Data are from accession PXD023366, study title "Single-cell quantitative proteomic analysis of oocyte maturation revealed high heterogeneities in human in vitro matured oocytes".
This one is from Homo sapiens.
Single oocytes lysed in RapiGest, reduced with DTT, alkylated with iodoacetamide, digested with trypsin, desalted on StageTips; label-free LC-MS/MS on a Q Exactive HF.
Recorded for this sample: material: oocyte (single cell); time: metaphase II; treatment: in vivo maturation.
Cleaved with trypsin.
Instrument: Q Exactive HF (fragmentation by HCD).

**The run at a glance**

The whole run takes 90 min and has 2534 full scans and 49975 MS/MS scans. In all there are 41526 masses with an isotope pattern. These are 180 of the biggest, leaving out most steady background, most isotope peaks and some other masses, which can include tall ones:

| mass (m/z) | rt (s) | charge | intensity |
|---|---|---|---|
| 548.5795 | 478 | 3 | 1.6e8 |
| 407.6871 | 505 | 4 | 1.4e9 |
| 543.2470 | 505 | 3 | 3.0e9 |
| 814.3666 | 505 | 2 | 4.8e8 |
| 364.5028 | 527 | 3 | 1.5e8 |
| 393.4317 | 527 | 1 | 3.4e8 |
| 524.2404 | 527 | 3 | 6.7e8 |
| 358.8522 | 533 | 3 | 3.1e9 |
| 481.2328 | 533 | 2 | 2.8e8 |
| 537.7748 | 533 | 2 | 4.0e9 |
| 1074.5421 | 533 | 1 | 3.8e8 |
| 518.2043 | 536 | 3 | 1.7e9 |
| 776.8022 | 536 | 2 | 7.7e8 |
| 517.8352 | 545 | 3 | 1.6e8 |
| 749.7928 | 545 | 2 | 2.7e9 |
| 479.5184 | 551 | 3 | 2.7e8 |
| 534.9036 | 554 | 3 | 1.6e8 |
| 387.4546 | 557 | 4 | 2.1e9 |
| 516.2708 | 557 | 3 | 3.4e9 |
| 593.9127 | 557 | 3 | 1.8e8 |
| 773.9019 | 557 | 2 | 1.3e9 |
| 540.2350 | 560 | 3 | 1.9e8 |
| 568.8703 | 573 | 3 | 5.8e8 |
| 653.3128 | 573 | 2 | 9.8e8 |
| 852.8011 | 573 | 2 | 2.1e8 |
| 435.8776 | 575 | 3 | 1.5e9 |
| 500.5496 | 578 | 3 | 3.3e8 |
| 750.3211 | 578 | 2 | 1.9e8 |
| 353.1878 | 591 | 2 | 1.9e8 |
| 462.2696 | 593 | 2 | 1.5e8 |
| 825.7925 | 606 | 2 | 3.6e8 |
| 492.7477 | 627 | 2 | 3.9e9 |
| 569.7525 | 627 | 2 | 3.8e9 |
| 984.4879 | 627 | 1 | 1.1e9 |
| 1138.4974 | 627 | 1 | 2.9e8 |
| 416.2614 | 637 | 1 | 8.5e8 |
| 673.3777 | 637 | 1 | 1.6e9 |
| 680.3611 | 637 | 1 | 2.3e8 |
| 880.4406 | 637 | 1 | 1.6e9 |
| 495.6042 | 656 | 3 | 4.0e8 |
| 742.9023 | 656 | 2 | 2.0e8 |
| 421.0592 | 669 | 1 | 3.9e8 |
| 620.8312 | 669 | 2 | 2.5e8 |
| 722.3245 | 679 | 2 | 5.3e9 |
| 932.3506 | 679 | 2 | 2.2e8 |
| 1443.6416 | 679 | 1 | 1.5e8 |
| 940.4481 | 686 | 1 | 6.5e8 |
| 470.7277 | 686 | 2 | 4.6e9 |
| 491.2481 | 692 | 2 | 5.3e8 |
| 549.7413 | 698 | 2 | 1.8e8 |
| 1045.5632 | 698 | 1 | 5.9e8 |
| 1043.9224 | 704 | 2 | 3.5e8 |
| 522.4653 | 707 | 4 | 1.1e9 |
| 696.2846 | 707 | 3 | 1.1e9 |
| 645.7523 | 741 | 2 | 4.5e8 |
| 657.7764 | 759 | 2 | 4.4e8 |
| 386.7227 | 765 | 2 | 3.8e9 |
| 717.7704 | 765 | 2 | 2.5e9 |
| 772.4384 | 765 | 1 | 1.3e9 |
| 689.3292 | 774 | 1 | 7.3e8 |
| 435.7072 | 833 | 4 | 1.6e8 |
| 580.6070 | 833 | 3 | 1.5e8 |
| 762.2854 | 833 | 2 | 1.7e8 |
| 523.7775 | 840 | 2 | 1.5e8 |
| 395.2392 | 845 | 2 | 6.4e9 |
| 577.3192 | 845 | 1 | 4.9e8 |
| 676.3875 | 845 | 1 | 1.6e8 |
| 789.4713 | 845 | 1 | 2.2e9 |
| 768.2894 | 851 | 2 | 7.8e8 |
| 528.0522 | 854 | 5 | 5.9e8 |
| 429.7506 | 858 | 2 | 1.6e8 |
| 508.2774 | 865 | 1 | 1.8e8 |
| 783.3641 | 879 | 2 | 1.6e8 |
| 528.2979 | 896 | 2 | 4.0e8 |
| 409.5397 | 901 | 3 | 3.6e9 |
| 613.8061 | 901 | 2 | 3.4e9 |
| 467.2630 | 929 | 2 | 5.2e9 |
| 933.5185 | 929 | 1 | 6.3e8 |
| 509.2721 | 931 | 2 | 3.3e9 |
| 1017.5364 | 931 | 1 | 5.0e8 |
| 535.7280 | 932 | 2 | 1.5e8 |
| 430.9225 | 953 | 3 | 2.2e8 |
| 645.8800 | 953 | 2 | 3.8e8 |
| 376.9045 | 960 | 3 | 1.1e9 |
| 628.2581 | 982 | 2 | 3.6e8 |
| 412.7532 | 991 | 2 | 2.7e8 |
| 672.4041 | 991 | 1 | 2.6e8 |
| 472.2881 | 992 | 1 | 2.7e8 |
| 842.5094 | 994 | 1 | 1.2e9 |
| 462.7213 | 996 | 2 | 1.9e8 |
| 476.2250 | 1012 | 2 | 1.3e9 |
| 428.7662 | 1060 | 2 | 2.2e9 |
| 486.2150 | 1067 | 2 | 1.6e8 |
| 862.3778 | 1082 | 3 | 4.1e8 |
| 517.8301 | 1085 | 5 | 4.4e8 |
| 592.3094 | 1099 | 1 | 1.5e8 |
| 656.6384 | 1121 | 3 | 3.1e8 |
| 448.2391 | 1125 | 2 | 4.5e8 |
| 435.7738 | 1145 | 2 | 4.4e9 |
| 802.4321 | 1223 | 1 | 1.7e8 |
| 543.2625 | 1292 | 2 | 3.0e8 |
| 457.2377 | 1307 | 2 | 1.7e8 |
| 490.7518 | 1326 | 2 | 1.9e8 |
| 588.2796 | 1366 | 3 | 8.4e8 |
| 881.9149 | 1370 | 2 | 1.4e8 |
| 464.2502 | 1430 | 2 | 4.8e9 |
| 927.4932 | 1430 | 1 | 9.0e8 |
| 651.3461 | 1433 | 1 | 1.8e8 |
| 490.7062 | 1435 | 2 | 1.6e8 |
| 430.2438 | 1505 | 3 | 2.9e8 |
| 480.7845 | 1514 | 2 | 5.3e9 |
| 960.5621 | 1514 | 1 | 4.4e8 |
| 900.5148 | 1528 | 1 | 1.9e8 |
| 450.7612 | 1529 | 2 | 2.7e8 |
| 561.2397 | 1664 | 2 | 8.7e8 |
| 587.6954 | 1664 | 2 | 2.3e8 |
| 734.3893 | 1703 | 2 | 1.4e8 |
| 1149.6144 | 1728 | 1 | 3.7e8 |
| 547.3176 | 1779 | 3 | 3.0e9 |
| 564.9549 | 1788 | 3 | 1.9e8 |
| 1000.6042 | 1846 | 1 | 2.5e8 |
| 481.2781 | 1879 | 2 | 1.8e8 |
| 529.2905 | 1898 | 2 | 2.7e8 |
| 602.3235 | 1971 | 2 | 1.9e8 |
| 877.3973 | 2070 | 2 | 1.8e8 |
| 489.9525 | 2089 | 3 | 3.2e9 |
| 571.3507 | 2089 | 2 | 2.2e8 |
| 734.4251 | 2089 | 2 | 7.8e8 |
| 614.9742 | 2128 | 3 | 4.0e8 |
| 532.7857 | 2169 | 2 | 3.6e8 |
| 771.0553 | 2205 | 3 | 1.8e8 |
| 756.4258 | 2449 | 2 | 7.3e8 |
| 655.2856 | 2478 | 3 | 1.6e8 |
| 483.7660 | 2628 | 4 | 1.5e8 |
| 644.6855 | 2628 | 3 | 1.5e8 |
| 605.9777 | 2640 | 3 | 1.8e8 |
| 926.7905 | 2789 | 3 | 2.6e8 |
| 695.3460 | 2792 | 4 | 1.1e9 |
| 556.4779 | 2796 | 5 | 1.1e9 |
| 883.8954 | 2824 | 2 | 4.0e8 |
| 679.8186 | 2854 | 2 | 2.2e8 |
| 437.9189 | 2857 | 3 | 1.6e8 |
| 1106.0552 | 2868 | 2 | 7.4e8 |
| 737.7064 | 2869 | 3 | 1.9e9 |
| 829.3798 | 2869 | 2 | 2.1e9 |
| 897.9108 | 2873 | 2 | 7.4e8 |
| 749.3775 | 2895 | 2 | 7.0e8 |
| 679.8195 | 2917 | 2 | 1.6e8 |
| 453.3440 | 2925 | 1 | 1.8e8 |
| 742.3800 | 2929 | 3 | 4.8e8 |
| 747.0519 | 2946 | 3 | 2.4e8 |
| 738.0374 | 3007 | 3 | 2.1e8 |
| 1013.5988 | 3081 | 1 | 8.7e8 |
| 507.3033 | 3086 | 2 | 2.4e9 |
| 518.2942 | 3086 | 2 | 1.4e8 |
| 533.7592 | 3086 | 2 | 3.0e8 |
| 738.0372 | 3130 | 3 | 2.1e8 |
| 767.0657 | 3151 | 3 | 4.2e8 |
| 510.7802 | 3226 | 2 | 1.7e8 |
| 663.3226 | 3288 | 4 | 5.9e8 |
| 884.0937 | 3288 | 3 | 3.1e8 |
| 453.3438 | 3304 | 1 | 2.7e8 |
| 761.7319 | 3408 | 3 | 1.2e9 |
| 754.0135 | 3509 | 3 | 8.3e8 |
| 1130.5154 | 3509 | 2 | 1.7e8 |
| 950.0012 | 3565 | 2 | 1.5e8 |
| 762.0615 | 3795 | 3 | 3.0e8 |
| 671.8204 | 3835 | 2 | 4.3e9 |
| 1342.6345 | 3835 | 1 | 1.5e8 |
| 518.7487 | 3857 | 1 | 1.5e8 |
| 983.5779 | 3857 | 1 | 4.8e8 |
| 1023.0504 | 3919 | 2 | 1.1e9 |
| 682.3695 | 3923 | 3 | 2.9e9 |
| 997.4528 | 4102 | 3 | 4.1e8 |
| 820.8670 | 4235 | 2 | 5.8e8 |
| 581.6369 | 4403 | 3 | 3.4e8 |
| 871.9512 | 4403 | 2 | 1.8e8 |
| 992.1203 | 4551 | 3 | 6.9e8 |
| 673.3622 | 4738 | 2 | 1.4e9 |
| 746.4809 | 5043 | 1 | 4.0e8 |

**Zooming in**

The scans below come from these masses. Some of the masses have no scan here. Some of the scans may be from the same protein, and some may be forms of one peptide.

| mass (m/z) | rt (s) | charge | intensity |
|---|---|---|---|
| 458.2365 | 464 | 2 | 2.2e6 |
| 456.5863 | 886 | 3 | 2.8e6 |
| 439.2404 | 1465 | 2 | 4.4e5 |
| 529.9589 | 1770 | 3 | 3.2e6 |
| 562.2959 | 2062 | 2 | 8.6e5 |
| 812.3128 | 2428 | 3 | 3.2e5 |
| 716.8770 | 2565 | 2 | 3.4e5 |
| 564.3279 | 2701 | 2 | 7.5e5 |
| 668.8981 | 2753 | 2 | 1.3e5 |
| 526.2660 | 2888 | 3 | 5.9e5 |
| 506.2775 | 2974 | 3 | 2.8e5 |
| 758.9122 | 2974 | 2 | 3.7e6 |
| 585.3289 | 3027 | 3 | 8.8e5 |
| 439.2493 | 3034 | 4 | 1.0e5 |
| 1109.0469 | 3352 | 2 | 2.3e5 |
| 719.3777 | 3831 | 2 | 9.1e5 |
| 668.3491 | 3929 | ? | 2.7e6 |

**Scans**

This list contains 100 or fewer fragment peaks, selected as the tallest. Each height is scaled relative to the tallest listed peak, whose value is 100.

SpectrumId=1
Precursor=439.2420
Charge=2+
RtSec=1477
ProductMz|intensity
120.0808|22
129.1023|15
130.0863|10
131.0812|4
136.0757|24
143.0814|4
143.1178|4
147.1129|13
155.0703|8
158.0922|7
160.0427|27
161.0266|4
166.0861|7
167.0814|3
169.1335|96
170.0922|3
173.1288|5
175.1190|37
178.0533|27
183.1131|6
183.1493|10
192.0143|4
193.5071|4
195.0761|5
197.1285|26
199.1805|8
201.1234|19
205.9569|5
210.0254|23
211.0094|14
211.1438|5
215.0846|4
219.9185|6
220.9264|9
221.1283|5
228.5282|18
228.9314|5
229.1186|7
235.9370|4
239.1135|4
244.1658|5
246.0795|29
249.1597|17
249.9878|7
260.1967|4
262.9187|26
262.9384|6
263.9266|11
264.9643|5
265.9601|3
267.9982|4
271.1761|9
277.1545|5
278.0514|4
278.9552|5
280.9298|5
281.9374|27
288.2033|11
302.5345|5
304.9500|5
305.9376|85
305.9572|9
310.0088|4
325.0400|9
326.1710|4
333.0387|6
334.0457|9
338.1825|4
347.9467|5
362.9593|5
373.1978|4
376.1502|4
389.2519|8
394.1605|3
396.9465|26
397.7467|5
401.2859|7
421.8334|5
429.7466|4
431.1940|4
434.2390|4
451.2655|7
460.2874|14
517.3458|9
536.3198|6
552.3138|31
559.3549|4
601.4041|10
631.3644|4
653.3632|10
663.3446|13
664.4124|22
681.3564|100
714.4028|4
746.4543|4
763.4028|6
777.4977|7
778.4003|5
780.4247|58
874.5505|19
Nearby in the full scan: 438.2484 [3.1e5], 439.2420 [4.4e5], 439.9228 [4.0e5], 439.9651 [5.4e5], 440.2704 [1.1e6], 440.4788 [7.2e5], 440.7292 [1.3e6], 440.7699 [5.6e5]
Fragment annotation:
136.0757  immonium Y
158.0922  y1-NH3+
169.1335  a2+
175.1190  y1+
197.1285  b2+
271.1761  y2-NH3+
288.2033  y2+
326.1710  b3+
376.1502  ETY-H2O internal
394.1605  ETY internal
434.2390  y3-NH3+
451.2655  y3+
552.3138  y4+
663.3446  y5-H2O+
681.3564  y5+
763.4028  y6-NH3+
780.4247  y6+
Leading candidate: PVETYIR, probability 99%
Source protein: Quinone oxidoreductase (CRYZ, Q08257)

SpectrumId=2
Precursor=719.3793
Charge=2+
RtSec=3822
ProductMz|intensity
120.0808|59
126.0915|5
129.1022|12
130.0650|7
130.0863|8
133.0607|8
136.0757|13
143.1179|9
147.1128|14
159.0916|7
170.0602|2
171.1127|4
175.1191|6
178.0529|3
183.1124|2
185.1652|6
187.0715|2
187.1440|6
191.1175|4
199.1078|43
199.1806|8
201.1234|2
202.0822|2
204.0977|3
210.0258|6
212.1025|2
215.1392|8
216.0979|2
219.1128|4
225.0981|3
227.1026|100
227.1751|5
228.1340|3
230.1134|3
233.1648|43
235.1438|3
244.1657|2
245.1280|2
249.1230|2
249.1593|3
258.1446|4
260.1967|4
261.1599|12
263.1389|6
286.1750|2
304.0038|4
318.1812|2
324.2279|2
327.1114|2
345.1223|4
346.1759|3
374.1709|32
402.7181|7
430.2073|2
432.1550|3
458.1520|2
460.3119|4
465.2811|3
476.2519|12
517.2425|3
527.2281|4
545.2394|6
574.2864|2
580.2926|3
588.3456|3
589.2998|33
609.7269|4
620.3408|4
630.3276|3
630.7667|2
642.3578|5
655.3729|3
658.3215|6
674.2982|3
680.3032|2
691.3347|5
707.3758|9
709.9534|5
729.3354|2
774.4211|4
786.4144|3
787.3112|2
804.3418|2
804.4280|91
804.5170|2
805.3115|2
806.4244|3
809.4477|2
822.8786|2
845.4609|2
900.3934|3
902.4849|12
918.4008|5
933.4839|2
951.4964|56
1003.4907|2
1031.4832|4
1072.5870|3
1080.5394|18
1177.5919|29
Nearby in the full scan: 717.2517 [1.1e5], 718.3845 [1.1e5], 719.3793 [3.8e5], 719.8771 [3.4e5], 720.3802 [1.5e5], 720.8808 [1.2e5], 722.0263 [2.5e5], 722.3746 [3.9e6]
Fragment annotation:
120.0808  immonium F
129.1022  y1-H2O+
130.0863  y1-NH3+
147.1128  y1+
183.1124  SL-H2O internal
199.1078  PE-CO internal
199.1806  LL-CO internal
201.1234  SL internal
227.1026  PE internal
227.1751  LL internal
233.1648  a2+
245.1280  FP internal
260.1967  y2+
261.1599  b2+
327.1114  PSC(+57.02)-H2O internal
345.1223  PSC(+57.02) internal
374.1709  PEF internal
402.7181  y7++
432.1550  PSC(+57.02)S internal
460.3119  y4+
476.2519  y8++
545.2394  PSC(+57.02)SL internal
580.2926  y10-H2O++
589.2998  y10++
620.3408  y5+
658.3215  PSC(+57.02)SLL internal
707.3758  y6+
786.4144  y7-H2O+
804.4280  y7+
933.4839  y8-H2O+
951.4964  y8+
1080.5394  y9+
1177.5919  y10+
Leading candidate: FLPEFPSC(+57.02)SLLK, probability 99%
Source protein: Leucine-rich repeat-containing protein 40 (LRRC40, Q9H9A6)

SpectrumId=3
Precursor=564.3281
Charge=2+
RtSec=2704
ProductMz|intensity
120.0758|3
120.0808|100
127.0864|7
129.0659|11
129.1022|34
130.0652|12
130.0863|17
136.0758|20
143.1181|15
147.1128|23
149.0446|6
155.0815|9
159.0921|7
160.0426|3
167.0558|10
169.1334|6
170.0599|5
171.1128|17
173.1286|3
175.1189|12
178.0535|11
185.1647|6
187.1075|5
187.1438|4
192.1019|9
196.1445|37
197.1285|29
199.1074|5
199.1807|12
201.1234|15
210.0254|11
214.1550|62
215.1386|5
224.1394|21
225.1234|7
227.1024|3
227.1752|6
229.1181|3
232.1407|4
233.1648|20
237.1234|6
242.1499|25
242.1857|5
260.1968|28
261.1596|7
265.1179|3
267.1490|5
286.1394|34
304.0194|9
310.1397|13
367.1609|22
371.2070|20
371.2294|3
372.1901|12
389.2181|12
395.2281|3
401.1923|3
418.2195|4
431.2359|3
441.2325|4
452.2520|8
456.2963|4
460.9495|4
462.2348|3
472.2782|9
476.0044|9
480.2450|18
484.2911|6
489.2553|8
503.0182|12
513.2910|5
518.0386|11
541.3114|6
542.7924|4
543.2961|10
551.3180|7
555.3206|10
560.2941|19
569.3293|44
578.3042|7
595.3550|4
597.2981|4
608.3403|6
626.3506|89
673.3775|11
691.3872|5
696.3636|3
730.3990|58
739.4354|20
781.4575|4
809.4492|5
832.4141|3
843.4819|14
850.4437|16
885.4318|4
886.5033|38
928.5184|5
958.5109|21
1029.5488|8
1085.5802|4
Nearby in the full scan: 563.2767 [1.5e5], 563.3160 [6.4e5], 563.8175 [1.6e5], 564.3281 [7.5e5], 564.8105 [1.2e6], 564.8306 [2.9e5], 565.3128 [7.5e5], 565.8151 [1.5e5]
Fragment annotation:
120.0808  immonium F
127.0864  GP-CO internal
129.1022  y1-H2O+
130.0863  y1-NH3+
147.1128  y1+
155.0815  GP internal
201.1234  DI-CO internal
214.1550  a2+
224.1394  b2-H2O+
225.1234  b2-NH3+
229.1181  DI internal
233.1648  IF-CO internal
242.1499  b2+
242.1857  y2-H2O+
260.1968  y2+
261.1596  IF internal
310.1397  PPD internal
367.1609  GPPD internal
371.2070  b3-H2O+
372.1901  b3-NH3+
389.2181  b3+
472.2782  y4+
484.2911  b4-H2O+
541.3114  b5-H2O+
551.3180  y5-H2O+
555.3206  precursor-H2O++
569.3293  y5+
608.3403  y6-H2O+
626.3506  y6+
739.4354  y7+
850.4437  b8-H2O+
886.5033  y8+
Leading candidate: QIFIGPPDIK, probability 99%
Source protein: Mitochondrial inner membrane m-AAA protease component AFG3L2 (AFG3L2, Q9Y4W6)
Likely also present: VADIGLAAWGR/2 at m/z 564.81, with b2+ 171.1128, y1+ 175.1189, y2+ 232.1407, b3+ 286.1394, y3+ 418.2195, y4+ 489.2553, y5+ 560.2941, y6+ 673.3775, y7+ 730.3990, y8+ 843.4819, y9+ 958.5109, y10+ 1029.5488

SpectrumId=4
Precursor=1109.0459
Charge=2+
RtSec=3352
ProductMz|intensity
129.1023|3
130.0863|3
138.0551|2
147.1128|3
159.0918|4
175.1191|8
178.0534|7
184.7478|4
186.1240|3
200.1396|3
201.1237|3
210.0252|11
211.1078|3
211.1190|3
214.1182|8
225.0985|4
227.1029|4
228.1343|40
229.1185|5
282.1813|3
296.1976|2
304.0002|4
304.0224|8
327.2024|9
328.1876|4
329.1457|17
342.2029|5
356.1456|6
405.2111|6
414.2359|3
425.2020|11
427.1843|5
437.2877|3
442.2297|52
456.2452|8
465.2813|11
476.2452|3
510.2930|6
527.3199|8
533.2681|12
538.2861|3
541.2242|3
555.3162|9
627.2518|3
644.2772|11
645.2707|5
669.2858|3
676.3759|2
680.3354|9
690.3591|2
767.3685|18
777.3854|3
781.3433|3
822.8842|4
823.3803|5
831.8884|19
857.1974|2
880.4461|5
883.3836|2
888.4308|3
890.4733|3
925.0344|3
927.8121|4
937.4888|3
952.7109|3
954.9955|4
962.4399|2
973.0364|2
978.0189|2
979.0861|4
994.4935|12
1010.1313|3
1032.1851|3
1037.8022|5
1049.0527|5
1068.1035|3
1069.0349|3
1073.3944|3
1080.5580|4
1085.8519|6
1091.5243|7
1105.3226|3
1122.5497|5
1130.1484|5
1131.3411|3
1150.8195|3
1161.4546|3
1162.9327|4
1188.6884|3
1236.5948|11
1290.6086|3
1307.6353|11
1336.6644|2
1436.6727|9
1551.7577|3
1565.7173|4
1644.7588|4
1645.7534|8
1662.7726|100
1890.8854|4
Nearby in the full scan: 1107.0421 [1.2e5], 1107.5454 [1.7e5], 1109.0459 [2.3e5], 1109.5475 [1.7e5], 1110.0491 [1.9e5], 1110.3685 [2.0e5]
Fragment annotation:
175.1191  y1+
186.1240  NV-CO internal
200.1396  a2+
201.1237  LS internal
211.1078  b2-NH3+
214.1182  NV internal
227.1029  PE internal
228.1343  b2+
229.1185  DI internal
327.2024  b3+
328.1876  VDI internal
329.1457  NVD internal
356.1456  PEE internal
405.2111  y3+
414.2359  a4+
425.2020  b4-NH3+
427.1843  PEEA internal
442.2297  b4+
476.2452  y4+
527.3199  a5+
533.2681  y5+
538.2861  b5-NH3+
541.2242  PEEAN internal
555.3162  b5+
669.2858  PEEANQ internal
680.3354  y6+
767.3685  y7+
822.8842  y15-H2O++
823.3803  y15-NH3++
831.8884  y15++
880.4461  y8+
888.4308  y16++
994.4935  y9+
1122.5497  y10+
1236.5948  y11+
1290.6086  y12-NH3+
1307.6353  y12+
1436.6727  y13+
1565.7173  y14+
1644.7588  y15-H2O+
1645.7534  y15-NH3+
1662.7726  y15+
1890.8854  y17+
Leading candidate: INVDIPEEANQNLSFGATER, probability 99%
Source protein: Leucine-rich repeat-containing protein 40 (LRRC40, Q9H9A6)

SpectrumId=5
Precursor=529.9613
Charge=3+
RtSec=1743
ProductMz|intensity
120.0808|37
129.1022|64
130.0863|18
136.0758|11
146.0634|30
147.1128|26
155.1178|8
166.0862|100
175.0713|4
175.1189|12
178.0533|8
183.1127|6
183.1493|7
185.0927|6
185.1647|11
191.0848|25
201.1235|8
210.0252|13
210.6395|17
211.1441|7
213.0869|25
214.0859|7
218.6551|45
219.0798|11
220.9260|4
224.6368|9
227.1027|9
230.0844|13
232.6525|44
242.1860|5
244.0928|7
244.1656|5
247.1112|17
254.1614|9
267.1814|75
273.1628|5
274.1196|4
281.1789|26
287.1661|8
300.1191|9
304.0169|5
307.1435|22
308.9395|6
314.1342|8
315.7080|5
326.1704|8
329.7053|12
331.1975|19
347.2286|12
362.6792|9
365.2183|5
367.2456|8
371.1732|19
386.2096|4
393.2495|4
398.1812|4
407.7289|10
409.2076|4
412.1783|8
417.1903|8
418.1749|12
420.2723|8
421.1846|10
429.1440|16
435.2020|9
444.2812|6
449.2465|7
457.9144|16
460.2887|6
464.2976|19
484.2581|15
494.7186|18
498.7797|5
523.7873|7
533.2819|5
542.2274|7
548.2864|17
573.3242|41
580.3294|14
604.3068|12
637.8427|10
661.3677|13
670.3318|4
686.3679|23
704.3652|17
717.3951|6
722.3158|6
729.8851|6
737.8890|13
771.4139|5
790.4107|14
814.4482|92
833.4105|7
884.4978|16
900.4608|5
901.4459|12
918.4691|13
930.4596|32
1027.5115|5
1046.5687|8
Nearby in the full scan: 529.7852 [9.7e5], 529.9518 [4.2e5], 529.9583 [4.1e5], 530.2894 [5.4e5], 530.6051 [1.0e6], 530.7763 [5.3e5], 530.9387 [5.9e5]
Fragment annotation:
129.1022  y1-H2O+
130.0863  y1-NH3+
147.1128  y1+
175.1189  b3-H2O++
183.1493  a2+
211.1441  b2+
232.6525  b4++
242.1860  y2-H2O+
281.1789  b5++
287.1661  y5++
314.1342  PES internal
329.7053  b6++
347.2286  y3+
367.2456  b3+
464.2976  b4+
548.2864  b10-NH3++
573.3242  y5+
704.3652  y6+
737.8890  y13++
833.4105  y7+
884.4978  b8+
930.4596  y8+
1027.5115  y9+
Leading candidate: LPRPPPPEMPESLK, probability 90%
Source protein: Solute carrier family 25 member 3 (SLC25A3, Q00325)
Likely also present: MSPDIKQELLQC(+57.02)K/3 at m/z 530.61, with b2+ 219.0798, y2+ 307.1435, y3+ 435.2020, y5+ 661.3677, y6+ 790.4107, y7+ 918.4691, y8+ 1046.5687

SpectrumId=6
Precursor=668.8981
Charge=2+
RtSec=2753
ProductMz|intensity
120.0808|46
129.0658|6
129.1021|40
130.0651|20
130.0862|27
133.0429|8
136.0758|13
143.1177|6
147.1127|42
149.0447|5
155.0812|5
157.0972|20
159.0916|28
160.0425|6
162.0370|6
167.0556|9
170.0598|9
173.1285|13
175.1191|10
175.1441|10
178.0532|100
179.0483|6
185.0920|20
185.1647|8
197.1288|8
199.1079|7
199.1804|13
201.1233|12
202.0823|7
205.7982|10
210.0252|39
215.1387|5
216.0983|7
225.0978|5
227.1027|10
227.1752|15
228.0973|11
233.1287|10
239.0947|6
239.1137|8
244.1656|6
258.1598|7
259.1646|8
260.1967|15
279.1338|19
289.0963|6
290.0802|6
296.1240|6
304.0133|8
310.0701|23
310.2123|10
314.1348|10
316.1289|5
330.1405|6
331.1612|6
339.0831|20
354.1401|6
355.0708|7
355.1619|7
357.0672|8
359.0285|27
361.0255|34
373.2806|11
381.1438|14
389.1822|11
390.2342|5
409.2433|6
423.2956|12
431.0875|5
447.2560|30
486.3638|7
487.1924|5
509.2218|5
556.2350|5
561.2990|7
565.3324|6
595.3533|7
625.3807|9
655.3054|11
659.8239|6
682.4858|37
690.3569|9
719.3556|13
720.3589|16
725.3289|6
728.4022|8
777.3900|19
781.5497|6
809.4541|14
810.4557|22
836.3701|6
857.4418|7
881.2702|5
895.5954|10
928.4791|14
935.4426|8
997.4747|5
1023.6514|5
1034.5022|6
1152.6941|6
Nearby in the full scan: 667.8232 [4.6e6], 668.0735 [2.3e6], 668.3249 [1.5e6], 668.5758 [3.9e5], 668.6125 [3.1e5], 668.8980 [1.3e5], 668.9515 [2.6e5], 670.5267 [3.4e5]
Fragment annotation:
129.1021  y1-H2O+
130.0862  y1-NH3+
147.1127  y1+
157.0972  a2+
185.0920  b2+
260.1967  y2+
296.1240  b3-H2O+
314.1348  b3+
373.2806  y3+
486.3638  y4+
556.2350  b5+
625.3807  y11++
655.3054  b6+
682.4858  y6+
781.5497  y7+
895.5954  y8+
1023.6514  y9+
1152.6941  y10+
Leading candidate: SPEQNVPVILLK, probability 99%
Source protein: IQ calmodulin-binding motif-containing protein 1 (IQCB1, Q15051)

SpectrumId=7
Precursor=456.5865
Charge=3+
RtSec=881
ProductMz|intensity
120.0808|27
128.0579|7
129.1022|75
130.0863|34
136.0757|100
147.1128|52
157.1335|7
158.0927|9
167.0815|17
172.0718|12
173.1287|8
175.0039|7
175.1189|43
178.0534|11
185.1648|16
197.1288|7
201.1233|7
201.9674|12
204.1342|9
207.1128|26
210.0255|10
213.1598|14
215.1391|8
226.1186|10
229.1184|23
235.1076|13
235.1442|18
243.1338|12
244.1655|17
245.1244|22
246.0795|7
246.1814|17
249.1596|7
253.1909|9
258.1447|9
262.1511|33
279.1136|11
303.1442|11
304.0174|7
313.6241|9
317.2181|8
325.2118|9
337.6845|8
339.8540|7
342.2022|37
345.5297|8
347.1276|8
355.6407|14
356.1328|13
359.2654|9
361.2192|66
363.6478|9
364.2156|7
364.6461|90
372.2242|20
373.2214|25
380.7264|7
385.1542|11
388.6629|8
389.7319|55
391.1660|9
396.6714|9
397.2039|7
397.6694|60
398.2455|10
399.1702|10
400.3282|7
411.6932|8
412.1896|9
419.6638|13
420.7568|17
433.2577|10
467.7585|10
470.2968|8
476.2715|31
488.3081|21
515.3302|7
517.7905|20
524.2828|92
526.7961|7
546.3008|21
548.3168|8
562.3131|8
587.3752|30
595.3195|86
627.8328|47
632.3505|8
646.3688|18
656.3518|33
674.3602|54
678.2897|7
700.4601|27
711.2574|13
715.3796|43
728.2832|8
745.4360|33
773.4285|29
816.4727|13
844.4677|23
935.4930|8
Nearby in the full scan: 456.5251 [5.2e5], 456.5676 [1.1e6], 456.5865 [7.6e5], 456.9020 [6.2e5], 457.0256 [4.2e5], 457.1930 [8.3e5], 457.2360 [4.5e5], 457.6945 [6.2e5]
Fragment annotation:
136.0757  immonium Y
158.0927  y1-NH3+
175.1189  y1+
245.1244  y2-NH3+
249.1596  a2+
258.1447  SVA internal
262.1511  y2+
337.6845  b6++
361.2192  y3+
433.2577  b3+
524.2828  y4+
546.3008  y10++
595.3195  y5+
627.8328  y11++
646.3688  a6+
656.3518  b6-H2O+
674.3602  b6+
745.4360  a7+
773.4285  b7+
816.4727  a8+
844.4677  b8+
935.4930  y9+
Leading candidate: LYRPGSVAYVSR, probability 99%
Source protein: ATP-citrate synthase (ACLY, P53396)

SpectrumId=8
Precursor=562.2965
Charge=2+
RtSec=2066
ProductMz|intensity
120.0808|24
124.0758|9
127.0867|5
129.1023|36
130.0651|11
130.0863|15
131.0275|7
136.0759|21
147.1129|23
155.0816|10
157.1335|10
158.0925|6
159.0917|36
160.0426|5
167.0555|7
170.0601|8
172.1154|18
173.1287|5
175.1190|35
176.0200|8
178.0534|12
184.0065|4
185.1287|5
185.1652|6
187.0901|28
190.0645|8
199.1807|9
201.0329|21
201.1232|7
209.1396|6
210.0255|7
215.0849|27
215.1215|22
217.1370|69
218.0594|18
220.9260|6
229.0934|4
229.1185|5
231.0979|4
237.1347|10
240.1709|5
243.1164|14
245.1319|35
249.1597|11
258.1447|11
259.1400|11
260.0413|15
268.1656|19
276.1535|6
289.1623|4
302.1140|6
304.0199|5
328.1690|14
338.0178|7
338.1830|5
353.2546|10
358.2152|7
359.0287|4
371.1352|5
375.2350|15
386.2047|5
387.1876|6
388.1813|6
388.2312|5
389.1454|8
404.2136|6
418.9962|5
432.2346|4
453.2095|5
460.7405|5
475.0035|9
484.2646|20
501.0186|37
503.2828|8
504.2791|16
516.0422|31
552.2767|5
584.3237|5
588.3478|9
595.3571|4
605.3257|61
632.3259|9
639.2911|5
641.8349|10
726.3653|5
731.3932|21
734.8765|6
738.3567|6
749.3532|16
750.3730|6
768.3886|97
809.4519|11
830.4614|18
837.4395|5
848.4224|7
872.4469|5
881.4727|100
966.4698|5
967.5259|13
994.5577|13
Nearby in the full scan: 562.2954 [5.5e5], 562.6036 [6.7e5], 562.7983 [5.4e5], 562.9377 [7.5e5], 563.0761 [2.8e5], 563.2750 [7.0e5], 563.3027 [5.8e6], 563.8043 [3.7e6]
Fragment annotation: no ion series assigned
Leading candidate: no reliable match

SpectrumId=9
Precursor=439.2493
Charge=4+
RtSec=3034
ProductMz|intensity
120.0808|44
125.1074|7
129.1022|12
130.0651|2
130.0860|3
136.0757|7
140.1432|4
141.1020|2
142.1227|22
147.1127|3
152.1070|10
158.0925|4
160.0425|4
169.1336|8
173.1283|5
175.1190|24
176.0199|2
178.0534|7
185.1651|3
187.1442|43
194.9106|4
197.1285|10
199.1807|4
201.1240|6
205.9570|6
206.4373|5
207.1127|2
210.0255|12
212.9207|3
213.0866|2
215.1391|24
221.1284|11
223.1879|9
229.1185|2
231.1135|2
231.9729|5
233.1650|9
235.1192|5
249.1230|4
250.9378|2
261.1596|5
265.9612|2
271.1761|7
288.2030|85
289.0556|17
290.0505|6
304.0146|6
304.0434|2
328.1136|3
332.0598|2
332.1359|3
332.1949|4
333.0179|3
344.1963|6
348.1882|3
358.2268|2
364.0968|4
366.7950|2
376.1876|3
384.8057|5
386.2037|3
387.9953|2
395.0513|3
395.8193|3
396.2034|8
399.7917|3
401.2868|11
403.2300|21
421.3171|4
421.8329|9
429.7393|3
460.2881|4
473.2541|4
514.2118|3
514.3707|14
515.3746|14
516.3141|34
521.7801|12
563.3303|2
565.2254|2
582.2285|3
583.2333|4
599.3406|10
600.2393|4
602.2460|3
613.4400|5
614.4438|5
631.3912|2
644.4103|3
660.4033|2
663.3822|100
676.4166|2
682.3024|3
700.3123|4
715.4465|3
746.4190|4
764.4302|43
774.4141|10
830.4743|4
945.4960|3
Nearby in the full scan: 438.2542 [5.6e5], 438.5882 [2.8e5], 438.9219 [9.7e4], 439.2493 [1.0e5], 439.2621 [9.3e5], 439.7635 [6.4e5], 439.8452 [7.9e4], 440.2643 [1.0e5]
Fragment annotation:
158.0925  y1-NH3+
175.1190  y1+
271.1761  y2-NH3+
288.2030  y2+
328.1136  PDD internal
348.1882  y9+++
358.2268  y6++
401.2868  y3+
473.2541  y8++
516.3141  y4+
521.7801  y9++
599.3406  b5+
644.4103  y5+
715.4465  y6+
830.4743  y7+
945.4960  y8+
Leading candidate: KLELDIPDDAKDLIR, probability 99%
Source protein: Disks large-associated protein 5 (DLGAP5, Q15398)

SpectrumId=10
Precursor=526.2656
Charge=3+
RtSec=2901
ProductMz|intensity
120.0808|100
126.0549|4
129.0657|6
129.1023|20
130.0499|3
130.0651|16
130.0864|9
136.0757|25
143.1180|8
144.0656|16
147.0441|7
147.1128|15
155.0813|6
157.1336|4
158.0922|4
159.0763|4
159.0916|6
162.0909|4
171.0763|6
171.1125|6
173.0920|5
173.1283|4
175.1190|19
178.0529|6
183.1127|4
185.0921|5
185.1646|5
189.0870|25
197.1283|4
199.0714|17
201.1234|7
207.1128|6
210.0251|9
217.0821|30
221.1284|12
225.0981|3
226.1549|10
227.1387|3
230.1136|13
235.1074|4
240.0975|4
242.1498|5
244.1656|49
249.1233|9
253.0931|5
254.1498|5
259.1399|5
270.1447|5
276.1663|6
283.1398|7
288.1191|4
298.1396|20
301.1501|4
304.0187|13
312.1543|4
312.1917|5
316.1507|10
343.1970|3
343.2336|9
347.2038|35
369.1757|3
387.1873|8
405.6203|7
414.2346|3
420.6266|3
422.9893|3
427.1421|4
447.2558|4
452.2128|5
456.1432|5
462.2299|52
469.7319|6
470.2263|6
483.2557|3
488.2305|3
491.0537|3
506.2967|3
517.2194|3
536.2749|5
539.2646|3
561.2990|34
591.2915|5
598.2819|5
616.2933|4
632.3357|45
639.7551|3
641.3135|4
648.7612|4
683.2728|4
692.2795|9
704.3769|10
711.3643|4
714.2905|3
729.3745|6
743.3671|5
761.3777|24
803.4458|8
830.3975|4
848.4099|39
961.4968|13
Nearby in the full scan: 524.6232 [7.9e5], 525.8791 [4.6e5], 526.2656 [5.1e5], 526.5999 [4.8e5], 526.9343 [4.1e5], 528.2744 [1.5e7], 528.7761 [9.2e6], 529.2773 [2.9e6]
Fragment annotation:
143.1180  VA-CO internal
155.0813  AT-H2O internal
158.0922  y1-NH3+
171.1125  VA internal
173.0920  AT internal
173.1283  TV-CO internal
175.1190  y1+
183.1127  TV-H2O internal
189.0870  a2+
199.0714  b2-H2O+
201.1234  TV internal
217.0821  b2+
230.1136  TQ internal
242.1498  QL internal
259.1399  y2-NH3+
276.1663  y2+
283.1398  ATQ-H2O internal
288.1191  SEA internal
298.1396  b3-H2O+
301.1501  ATQ internal
316.1507  b3+
343.1970  TQL internal
347.2038  y3+
369.1757  b4-H2O+
387.1873  b4+
414.2346  ATQL internal
462.2299  y4+
470.2263  b5-H2O+
488.2305  b5+
536.2749  y10-H2O++
561.2990  y5+
598.2819  b6-H2O+
616.2933  b6+
632.3357  y6+
711.3643  b7-H2O+
729.3745  b7+
743.3671  y7-H2O+
761.3777  y7+
830.3975  y8-H2O+
848.4099  y8+
961.4968  y9+
Leading candidate: DTVATQLSEAVDATR, probability 99%
Source protein: Perilipin-3 (PLIN3, O60664)

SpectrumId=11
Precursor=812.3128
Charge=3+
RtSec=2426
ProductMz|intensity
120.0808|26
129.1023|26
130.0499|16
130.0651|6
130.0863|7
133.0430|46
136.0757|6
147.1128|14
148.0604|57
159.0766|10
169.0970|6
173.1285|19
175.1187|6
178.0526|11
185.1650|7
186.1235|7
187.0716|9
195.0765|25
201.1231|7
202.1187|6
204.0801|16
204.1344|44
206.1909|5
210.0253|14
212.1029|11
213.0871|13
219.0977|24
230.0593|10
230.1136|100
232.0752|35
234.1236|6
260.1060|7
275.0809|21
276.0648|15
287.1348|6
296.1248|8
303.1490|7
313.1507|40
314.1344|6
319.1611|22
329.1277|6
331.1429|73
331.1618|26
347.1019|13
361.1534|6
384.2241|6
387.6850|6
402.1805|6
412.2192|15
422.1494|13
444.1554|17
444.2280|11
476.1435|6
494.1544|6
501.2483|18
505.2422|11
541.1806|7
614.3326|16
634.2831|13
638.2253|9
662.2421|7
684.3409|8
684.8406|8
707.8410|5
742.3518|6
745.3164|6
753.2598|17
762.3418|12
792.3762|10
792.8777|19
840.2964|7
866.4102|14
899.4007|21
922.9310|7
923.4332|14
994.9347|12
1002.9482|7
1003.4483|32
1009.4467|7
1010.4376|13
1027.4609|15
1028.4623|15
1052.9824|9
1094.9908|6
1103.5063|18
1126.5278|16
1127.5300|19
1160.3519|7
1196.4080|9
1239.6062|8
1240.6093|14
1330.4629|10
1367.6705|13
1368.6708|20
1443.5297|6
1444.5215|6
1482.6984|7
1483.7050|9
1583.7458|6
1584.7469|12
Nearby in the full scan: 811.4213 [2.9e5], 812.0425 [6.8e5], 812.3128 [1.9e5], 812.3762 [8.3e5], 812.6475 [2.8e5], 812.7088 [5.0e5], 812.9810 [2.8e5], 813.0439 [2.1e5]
Fragment annotation:
130.0499  y1-H2O+
133.0430  a1+
148.0604  y1+
204.0801  a2+
219.0977  y2+
232.0752  b2+
303.1490  a3+
329.1277  PAC(+57.02) internal
331.1429  b3+
347.1019  AC(+57.02)D internal
444.1554  DPAC(+57.02) internal
444.2280  b4+
476.1435  y4-H2O+
494.1544  y4+
501.2483  b5+
614.3326  b6+
662.2421  y6+
Leading candidate: C(+57.02)AVLGLC(+57.02)C(+57.02)SPDGC(+57.02)HADPAC(+57.02)DAE, probability 90%
Source protein: Oxytocin-neurophysin 1 (OXT, P01178)

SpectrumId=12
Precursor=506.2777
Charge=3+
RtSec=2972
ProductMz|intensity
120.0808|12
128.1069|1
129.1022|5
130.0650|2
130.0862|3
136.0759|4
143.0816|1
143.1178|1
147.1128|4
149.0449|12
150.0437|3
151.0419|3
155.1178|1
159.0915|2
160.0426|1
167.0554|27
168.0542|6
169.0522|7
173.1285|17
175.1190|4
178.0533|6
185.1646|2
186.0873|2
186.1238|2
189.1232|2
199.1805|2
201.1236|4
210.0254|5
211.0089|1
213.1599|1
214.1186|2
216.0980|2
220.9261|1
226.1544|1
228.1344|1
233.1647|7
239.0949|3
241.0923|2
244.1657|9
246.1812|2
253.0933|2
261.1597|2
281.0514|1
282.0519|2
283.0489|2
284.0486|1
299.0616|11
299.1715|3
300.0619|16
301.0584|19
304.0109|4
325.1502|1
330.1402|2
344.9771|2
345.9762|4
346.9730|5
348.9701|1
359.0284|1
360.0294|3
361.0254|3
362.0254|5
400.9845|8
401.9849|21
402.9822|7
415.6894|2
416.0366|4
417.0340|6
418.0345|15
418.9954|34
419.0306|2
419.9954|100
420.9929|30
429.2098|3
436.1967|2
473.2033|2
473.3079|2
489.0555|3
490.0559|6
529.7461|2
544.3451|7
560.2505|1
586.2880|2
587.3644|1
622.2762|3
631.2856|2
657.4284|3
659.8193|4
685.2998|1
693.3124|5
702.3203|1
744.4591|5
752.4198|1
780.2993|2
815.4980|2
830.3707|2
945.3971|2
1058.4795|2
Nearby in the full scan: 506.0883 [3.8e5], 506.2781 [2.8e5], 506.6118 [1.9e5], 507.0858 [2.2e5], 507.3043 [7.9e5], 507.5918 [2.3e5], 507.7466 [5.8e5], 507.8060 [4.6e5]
Fragment annotation:
129.1022  y1-H2O+
130.0862  y1-NH3+
147.1128  y1+
216.0980  b2+
246.1812  y2+
330.1402  b3+
429.2098  b4+
473.3079  y4+
544.3451  y5+
560.2505  b5+
631.2856  b6+
657.4284  y6+
685.2998  b7-NH3+
702.3203  b7+
744.4591  y7+
815.4980  y8+
Leading candidate: SQNVMAAASIANIVK, probability 90%
Source protein: T-complex protein 1 subunit alpha (TCP1, P17987)

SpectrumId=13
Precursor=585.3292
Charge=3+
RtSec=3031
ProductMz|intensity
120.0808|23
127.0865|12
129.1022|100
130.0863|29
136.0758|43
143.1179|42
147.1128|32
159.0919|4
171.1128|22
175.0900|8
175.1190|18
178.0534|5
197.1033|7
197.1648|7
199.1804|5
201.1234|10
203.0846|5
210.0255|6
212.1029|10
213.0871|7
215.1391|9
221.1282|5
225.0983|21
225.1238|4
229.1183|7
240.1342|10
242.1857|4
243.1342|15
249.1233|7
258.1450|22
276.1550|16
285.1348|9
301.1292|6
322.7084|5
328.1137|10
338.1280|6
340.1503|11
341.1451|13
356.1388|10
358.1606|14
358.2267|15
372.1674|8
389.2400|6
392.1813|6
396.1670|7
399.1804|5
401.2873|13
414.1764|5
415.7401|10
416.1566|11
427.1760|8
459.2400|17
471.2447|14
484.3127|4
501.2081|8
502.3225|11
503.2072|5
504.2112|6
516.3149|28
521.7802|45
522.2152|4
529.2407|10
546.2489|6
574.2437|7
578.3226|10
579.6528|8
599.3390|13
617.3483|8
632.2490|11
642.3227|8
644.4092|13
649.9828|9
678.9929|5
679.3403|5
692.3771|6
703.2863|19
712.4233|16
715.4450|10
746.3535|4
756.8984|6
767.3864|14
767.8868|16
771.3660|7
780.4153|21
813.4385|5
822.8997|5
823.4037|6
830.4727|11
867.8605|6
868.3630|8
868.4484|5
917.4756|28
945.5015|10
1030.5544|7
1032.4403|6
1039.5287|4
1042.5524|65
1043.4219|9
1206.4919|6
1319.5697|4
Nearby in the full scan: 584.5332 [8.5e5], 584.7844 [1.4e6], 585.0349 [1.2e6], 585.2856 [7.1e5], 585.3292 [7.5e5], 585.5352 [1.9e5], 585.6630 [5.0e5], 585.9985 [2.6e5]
Same neutral mass as scan 9, in a different charge state and at about the same time. The peaks in common include scan 9's y3+, y4+, y5+, y6+, y6++, y7+, y8+ and y9++.
Fragment annotation:
175.1190  y1+
242.1857  b2+
322.7084  y5++
328.1137  PDD internal
340.1503  ELD-H2O internal
358.1606  ELD internal
358.2267  y6++
401.2873  y3+
415.7401  y7++
471.2447  LELD internal
484.3127  b4+
516.3149  y4+
521.7802  y9++
578.3226  y10++
579.6528  precursor-NH3+++
599.3390  b5+
644.4092  y5+
692.3771  y12++
712.4233  b6+
715.4450  y6+
756.8984  y13++
813.4385  y14++
830.4727  y7+
945.5015  y8+
1039.5287  b9+
1042.5524  y9+
Leading candidate: KLELDIPDDAKDLIR, probability 99%
Source protein: Disks large-associated protein 5 (DLGAP5, Q15398)

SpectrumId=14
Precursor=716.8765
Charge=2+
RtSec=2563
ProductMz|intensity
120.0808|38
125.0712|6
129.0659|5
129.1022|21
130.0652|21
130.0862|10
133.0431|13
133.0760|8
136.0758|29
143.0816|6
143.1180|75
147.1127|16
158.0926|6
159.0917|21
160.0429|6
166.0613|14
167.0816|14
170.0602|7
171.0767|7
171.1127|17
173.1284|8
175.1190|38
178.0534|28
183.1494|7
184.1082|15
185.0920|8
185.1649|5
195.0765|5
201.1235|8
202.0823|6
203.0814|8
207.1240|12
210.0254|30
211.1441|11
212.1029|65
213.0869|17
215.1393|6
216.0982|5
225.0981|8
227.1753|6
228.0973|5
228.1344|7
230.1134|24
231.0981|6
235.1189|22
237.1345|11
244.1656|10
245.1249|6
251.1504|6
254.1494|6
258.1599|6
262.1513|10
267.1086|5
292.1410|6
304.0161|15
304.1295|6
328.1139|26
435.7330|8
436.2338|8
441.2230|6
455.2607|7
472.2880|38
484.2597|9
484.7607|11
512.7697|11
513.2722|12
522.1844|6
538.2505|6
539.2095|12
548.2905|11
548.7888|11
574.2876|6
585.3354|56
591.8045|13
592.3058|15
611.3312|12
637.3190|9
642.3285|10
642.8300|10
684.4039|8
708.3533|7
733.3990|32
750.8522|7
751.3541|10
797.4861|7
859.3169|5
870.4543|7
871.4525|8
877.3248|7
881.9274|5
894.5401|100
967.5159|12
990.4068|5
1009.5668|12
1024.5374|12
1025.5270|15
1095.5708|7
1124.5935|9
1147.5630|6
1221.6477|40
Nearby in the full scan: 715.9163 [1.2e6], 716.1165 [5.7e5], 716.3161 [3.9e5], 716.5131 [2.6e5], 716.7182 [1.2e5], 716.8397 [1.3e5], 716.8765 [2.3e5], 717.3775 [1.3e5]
Fragment annotation:
158.0926  y1-NH3+
175.1190  y1+
184.1082  a2+
195.0765  b2-NH3+
212.1029  b2+
328.1139  PDD internal
522.1844  b5-NH3+
538.2505  PDDPL internal
539.2095  b5+
585.3354  y5+
611.3312  y11++
637.3190  PDDPLV internal
684.4039  y6+
797.4861  y7+
894.5401  y8+
1009.5668  y9+
1124.5935  y10+
1221.6477  y11+
Leading candidate: PNPDDPLVPEIAR, probability 99%
Source protein: Ubiquitin-conjugating enzyme E2 D3 (UBE2D3, P61077) (or a close relative)

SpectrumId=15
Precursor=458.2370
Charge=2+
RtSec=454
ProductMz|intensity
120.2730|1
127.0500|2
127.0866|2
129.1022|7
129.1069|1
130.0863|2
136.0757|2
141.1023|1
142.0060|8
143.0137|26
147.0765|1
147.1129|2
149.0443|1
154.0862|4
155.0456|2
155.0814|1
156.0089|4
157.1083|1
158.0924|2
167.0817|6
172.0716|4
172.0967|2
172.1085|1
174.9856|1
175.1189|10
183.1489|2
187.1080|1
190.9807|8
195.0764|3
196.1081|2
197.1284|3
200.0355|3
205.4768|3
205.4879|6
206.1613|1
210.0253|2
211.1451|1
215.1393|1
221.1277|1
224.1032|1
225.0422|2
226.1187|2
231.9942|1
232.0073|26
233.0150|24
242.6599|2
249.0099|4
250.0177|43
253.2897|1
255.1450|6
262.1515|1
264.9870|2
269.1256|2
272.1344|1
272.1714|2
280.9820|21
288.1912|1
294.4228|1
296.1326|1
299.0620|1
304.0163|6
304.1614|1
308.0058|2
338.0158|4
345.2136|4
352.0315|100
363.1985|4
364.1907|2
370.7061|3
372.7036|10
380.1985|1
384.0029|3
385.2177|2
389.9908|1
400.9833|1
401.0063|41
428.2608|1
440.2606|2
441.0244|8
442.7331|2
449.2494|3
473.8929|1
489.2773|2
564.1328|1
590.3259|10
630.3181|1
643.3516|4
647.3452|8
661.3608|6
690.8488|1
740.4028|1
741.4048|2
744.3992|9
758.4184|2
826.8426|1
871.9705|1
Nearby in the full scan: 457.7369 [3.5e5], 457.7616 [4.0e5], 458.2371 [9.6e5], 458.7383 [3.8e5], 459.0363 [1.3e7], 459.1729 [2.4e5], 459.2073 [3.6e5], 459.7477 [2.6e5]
Fragment annotation:
155.0456  b2-NH3+
157.1083  y1-H2O+
158.0924  y1-NH3+
172.0716  b2+
175.1189  y1+
262.1515  y2+
269.1256  b3+
363.1985  y3+
364.1907  y7-NH3++
372.7036  y7++
590.3259  y5+
630.3181  y6-NH3+
647.3452  y6+
744.3992  y7+
Leading candidate: GNPGNITSR, probability 90%
Source protein: 3-ketoacyl-CoA thiolase, peroxisomal (ACAA1, P09110)

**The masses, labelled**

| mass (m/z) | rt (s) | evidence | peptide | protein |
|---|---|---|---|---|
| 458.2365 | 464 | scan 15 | GNPGNITSR | ACAA1 |
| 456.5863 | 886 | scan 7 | LYRPGSVAYVSR | ACLY |
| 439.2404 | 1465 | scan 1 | PVETYIR | CRYZ |
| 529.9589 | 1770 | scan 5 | LPRPPPPEMPESLK | SLC25A3 |
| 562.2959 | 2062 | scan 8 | unknown | - |
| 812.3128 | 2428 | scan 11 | C(+57.02)AVLGLC(+57.02)C(+57.02)SPDGC(+57.02)HADPAC(+57.02)DAE | OXT |
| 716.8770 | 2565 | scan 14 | PNPDDPLVPEIAR | UBE2D3 (or a close relative) |
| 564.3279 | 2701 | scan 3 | QIFIGPPDIK | AFG3L2 |
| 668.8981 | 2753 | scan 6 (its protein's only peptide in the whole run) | SPEQNVPVILLK | IQCB1 (rests on one peptide) |
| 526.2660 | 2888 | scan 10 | DTVATQLSEAVDATR | PLIN3 |
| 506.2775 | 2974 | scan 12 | SQNVMAAASIANIVK | TCP1 |
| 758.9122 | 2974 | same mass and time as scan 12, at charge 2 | SQNVMAAASIANIVK | TCP1 |
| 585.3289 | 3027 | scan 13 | KLELDIPDDAKDLIR | DLGAP5 |
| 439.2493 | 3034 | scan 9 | KLELDIPDDAKDLIR | DLGAP5 |
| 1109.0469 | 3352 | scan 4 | INVDIPEEANQNLSFGATER | LRRC40 |
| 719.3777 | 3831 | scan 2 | FLPEFPSC(+57.02)SLLK | LRRC40 |
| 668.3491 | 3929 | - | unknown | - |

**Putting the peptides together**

- Scans 2 and 4: 2 peptides of Leucine-rich repeat-containing protein 40 (LRRC40, Q9H9A6). These scans cover residues 58-77 and 257-268 of its 602 residues.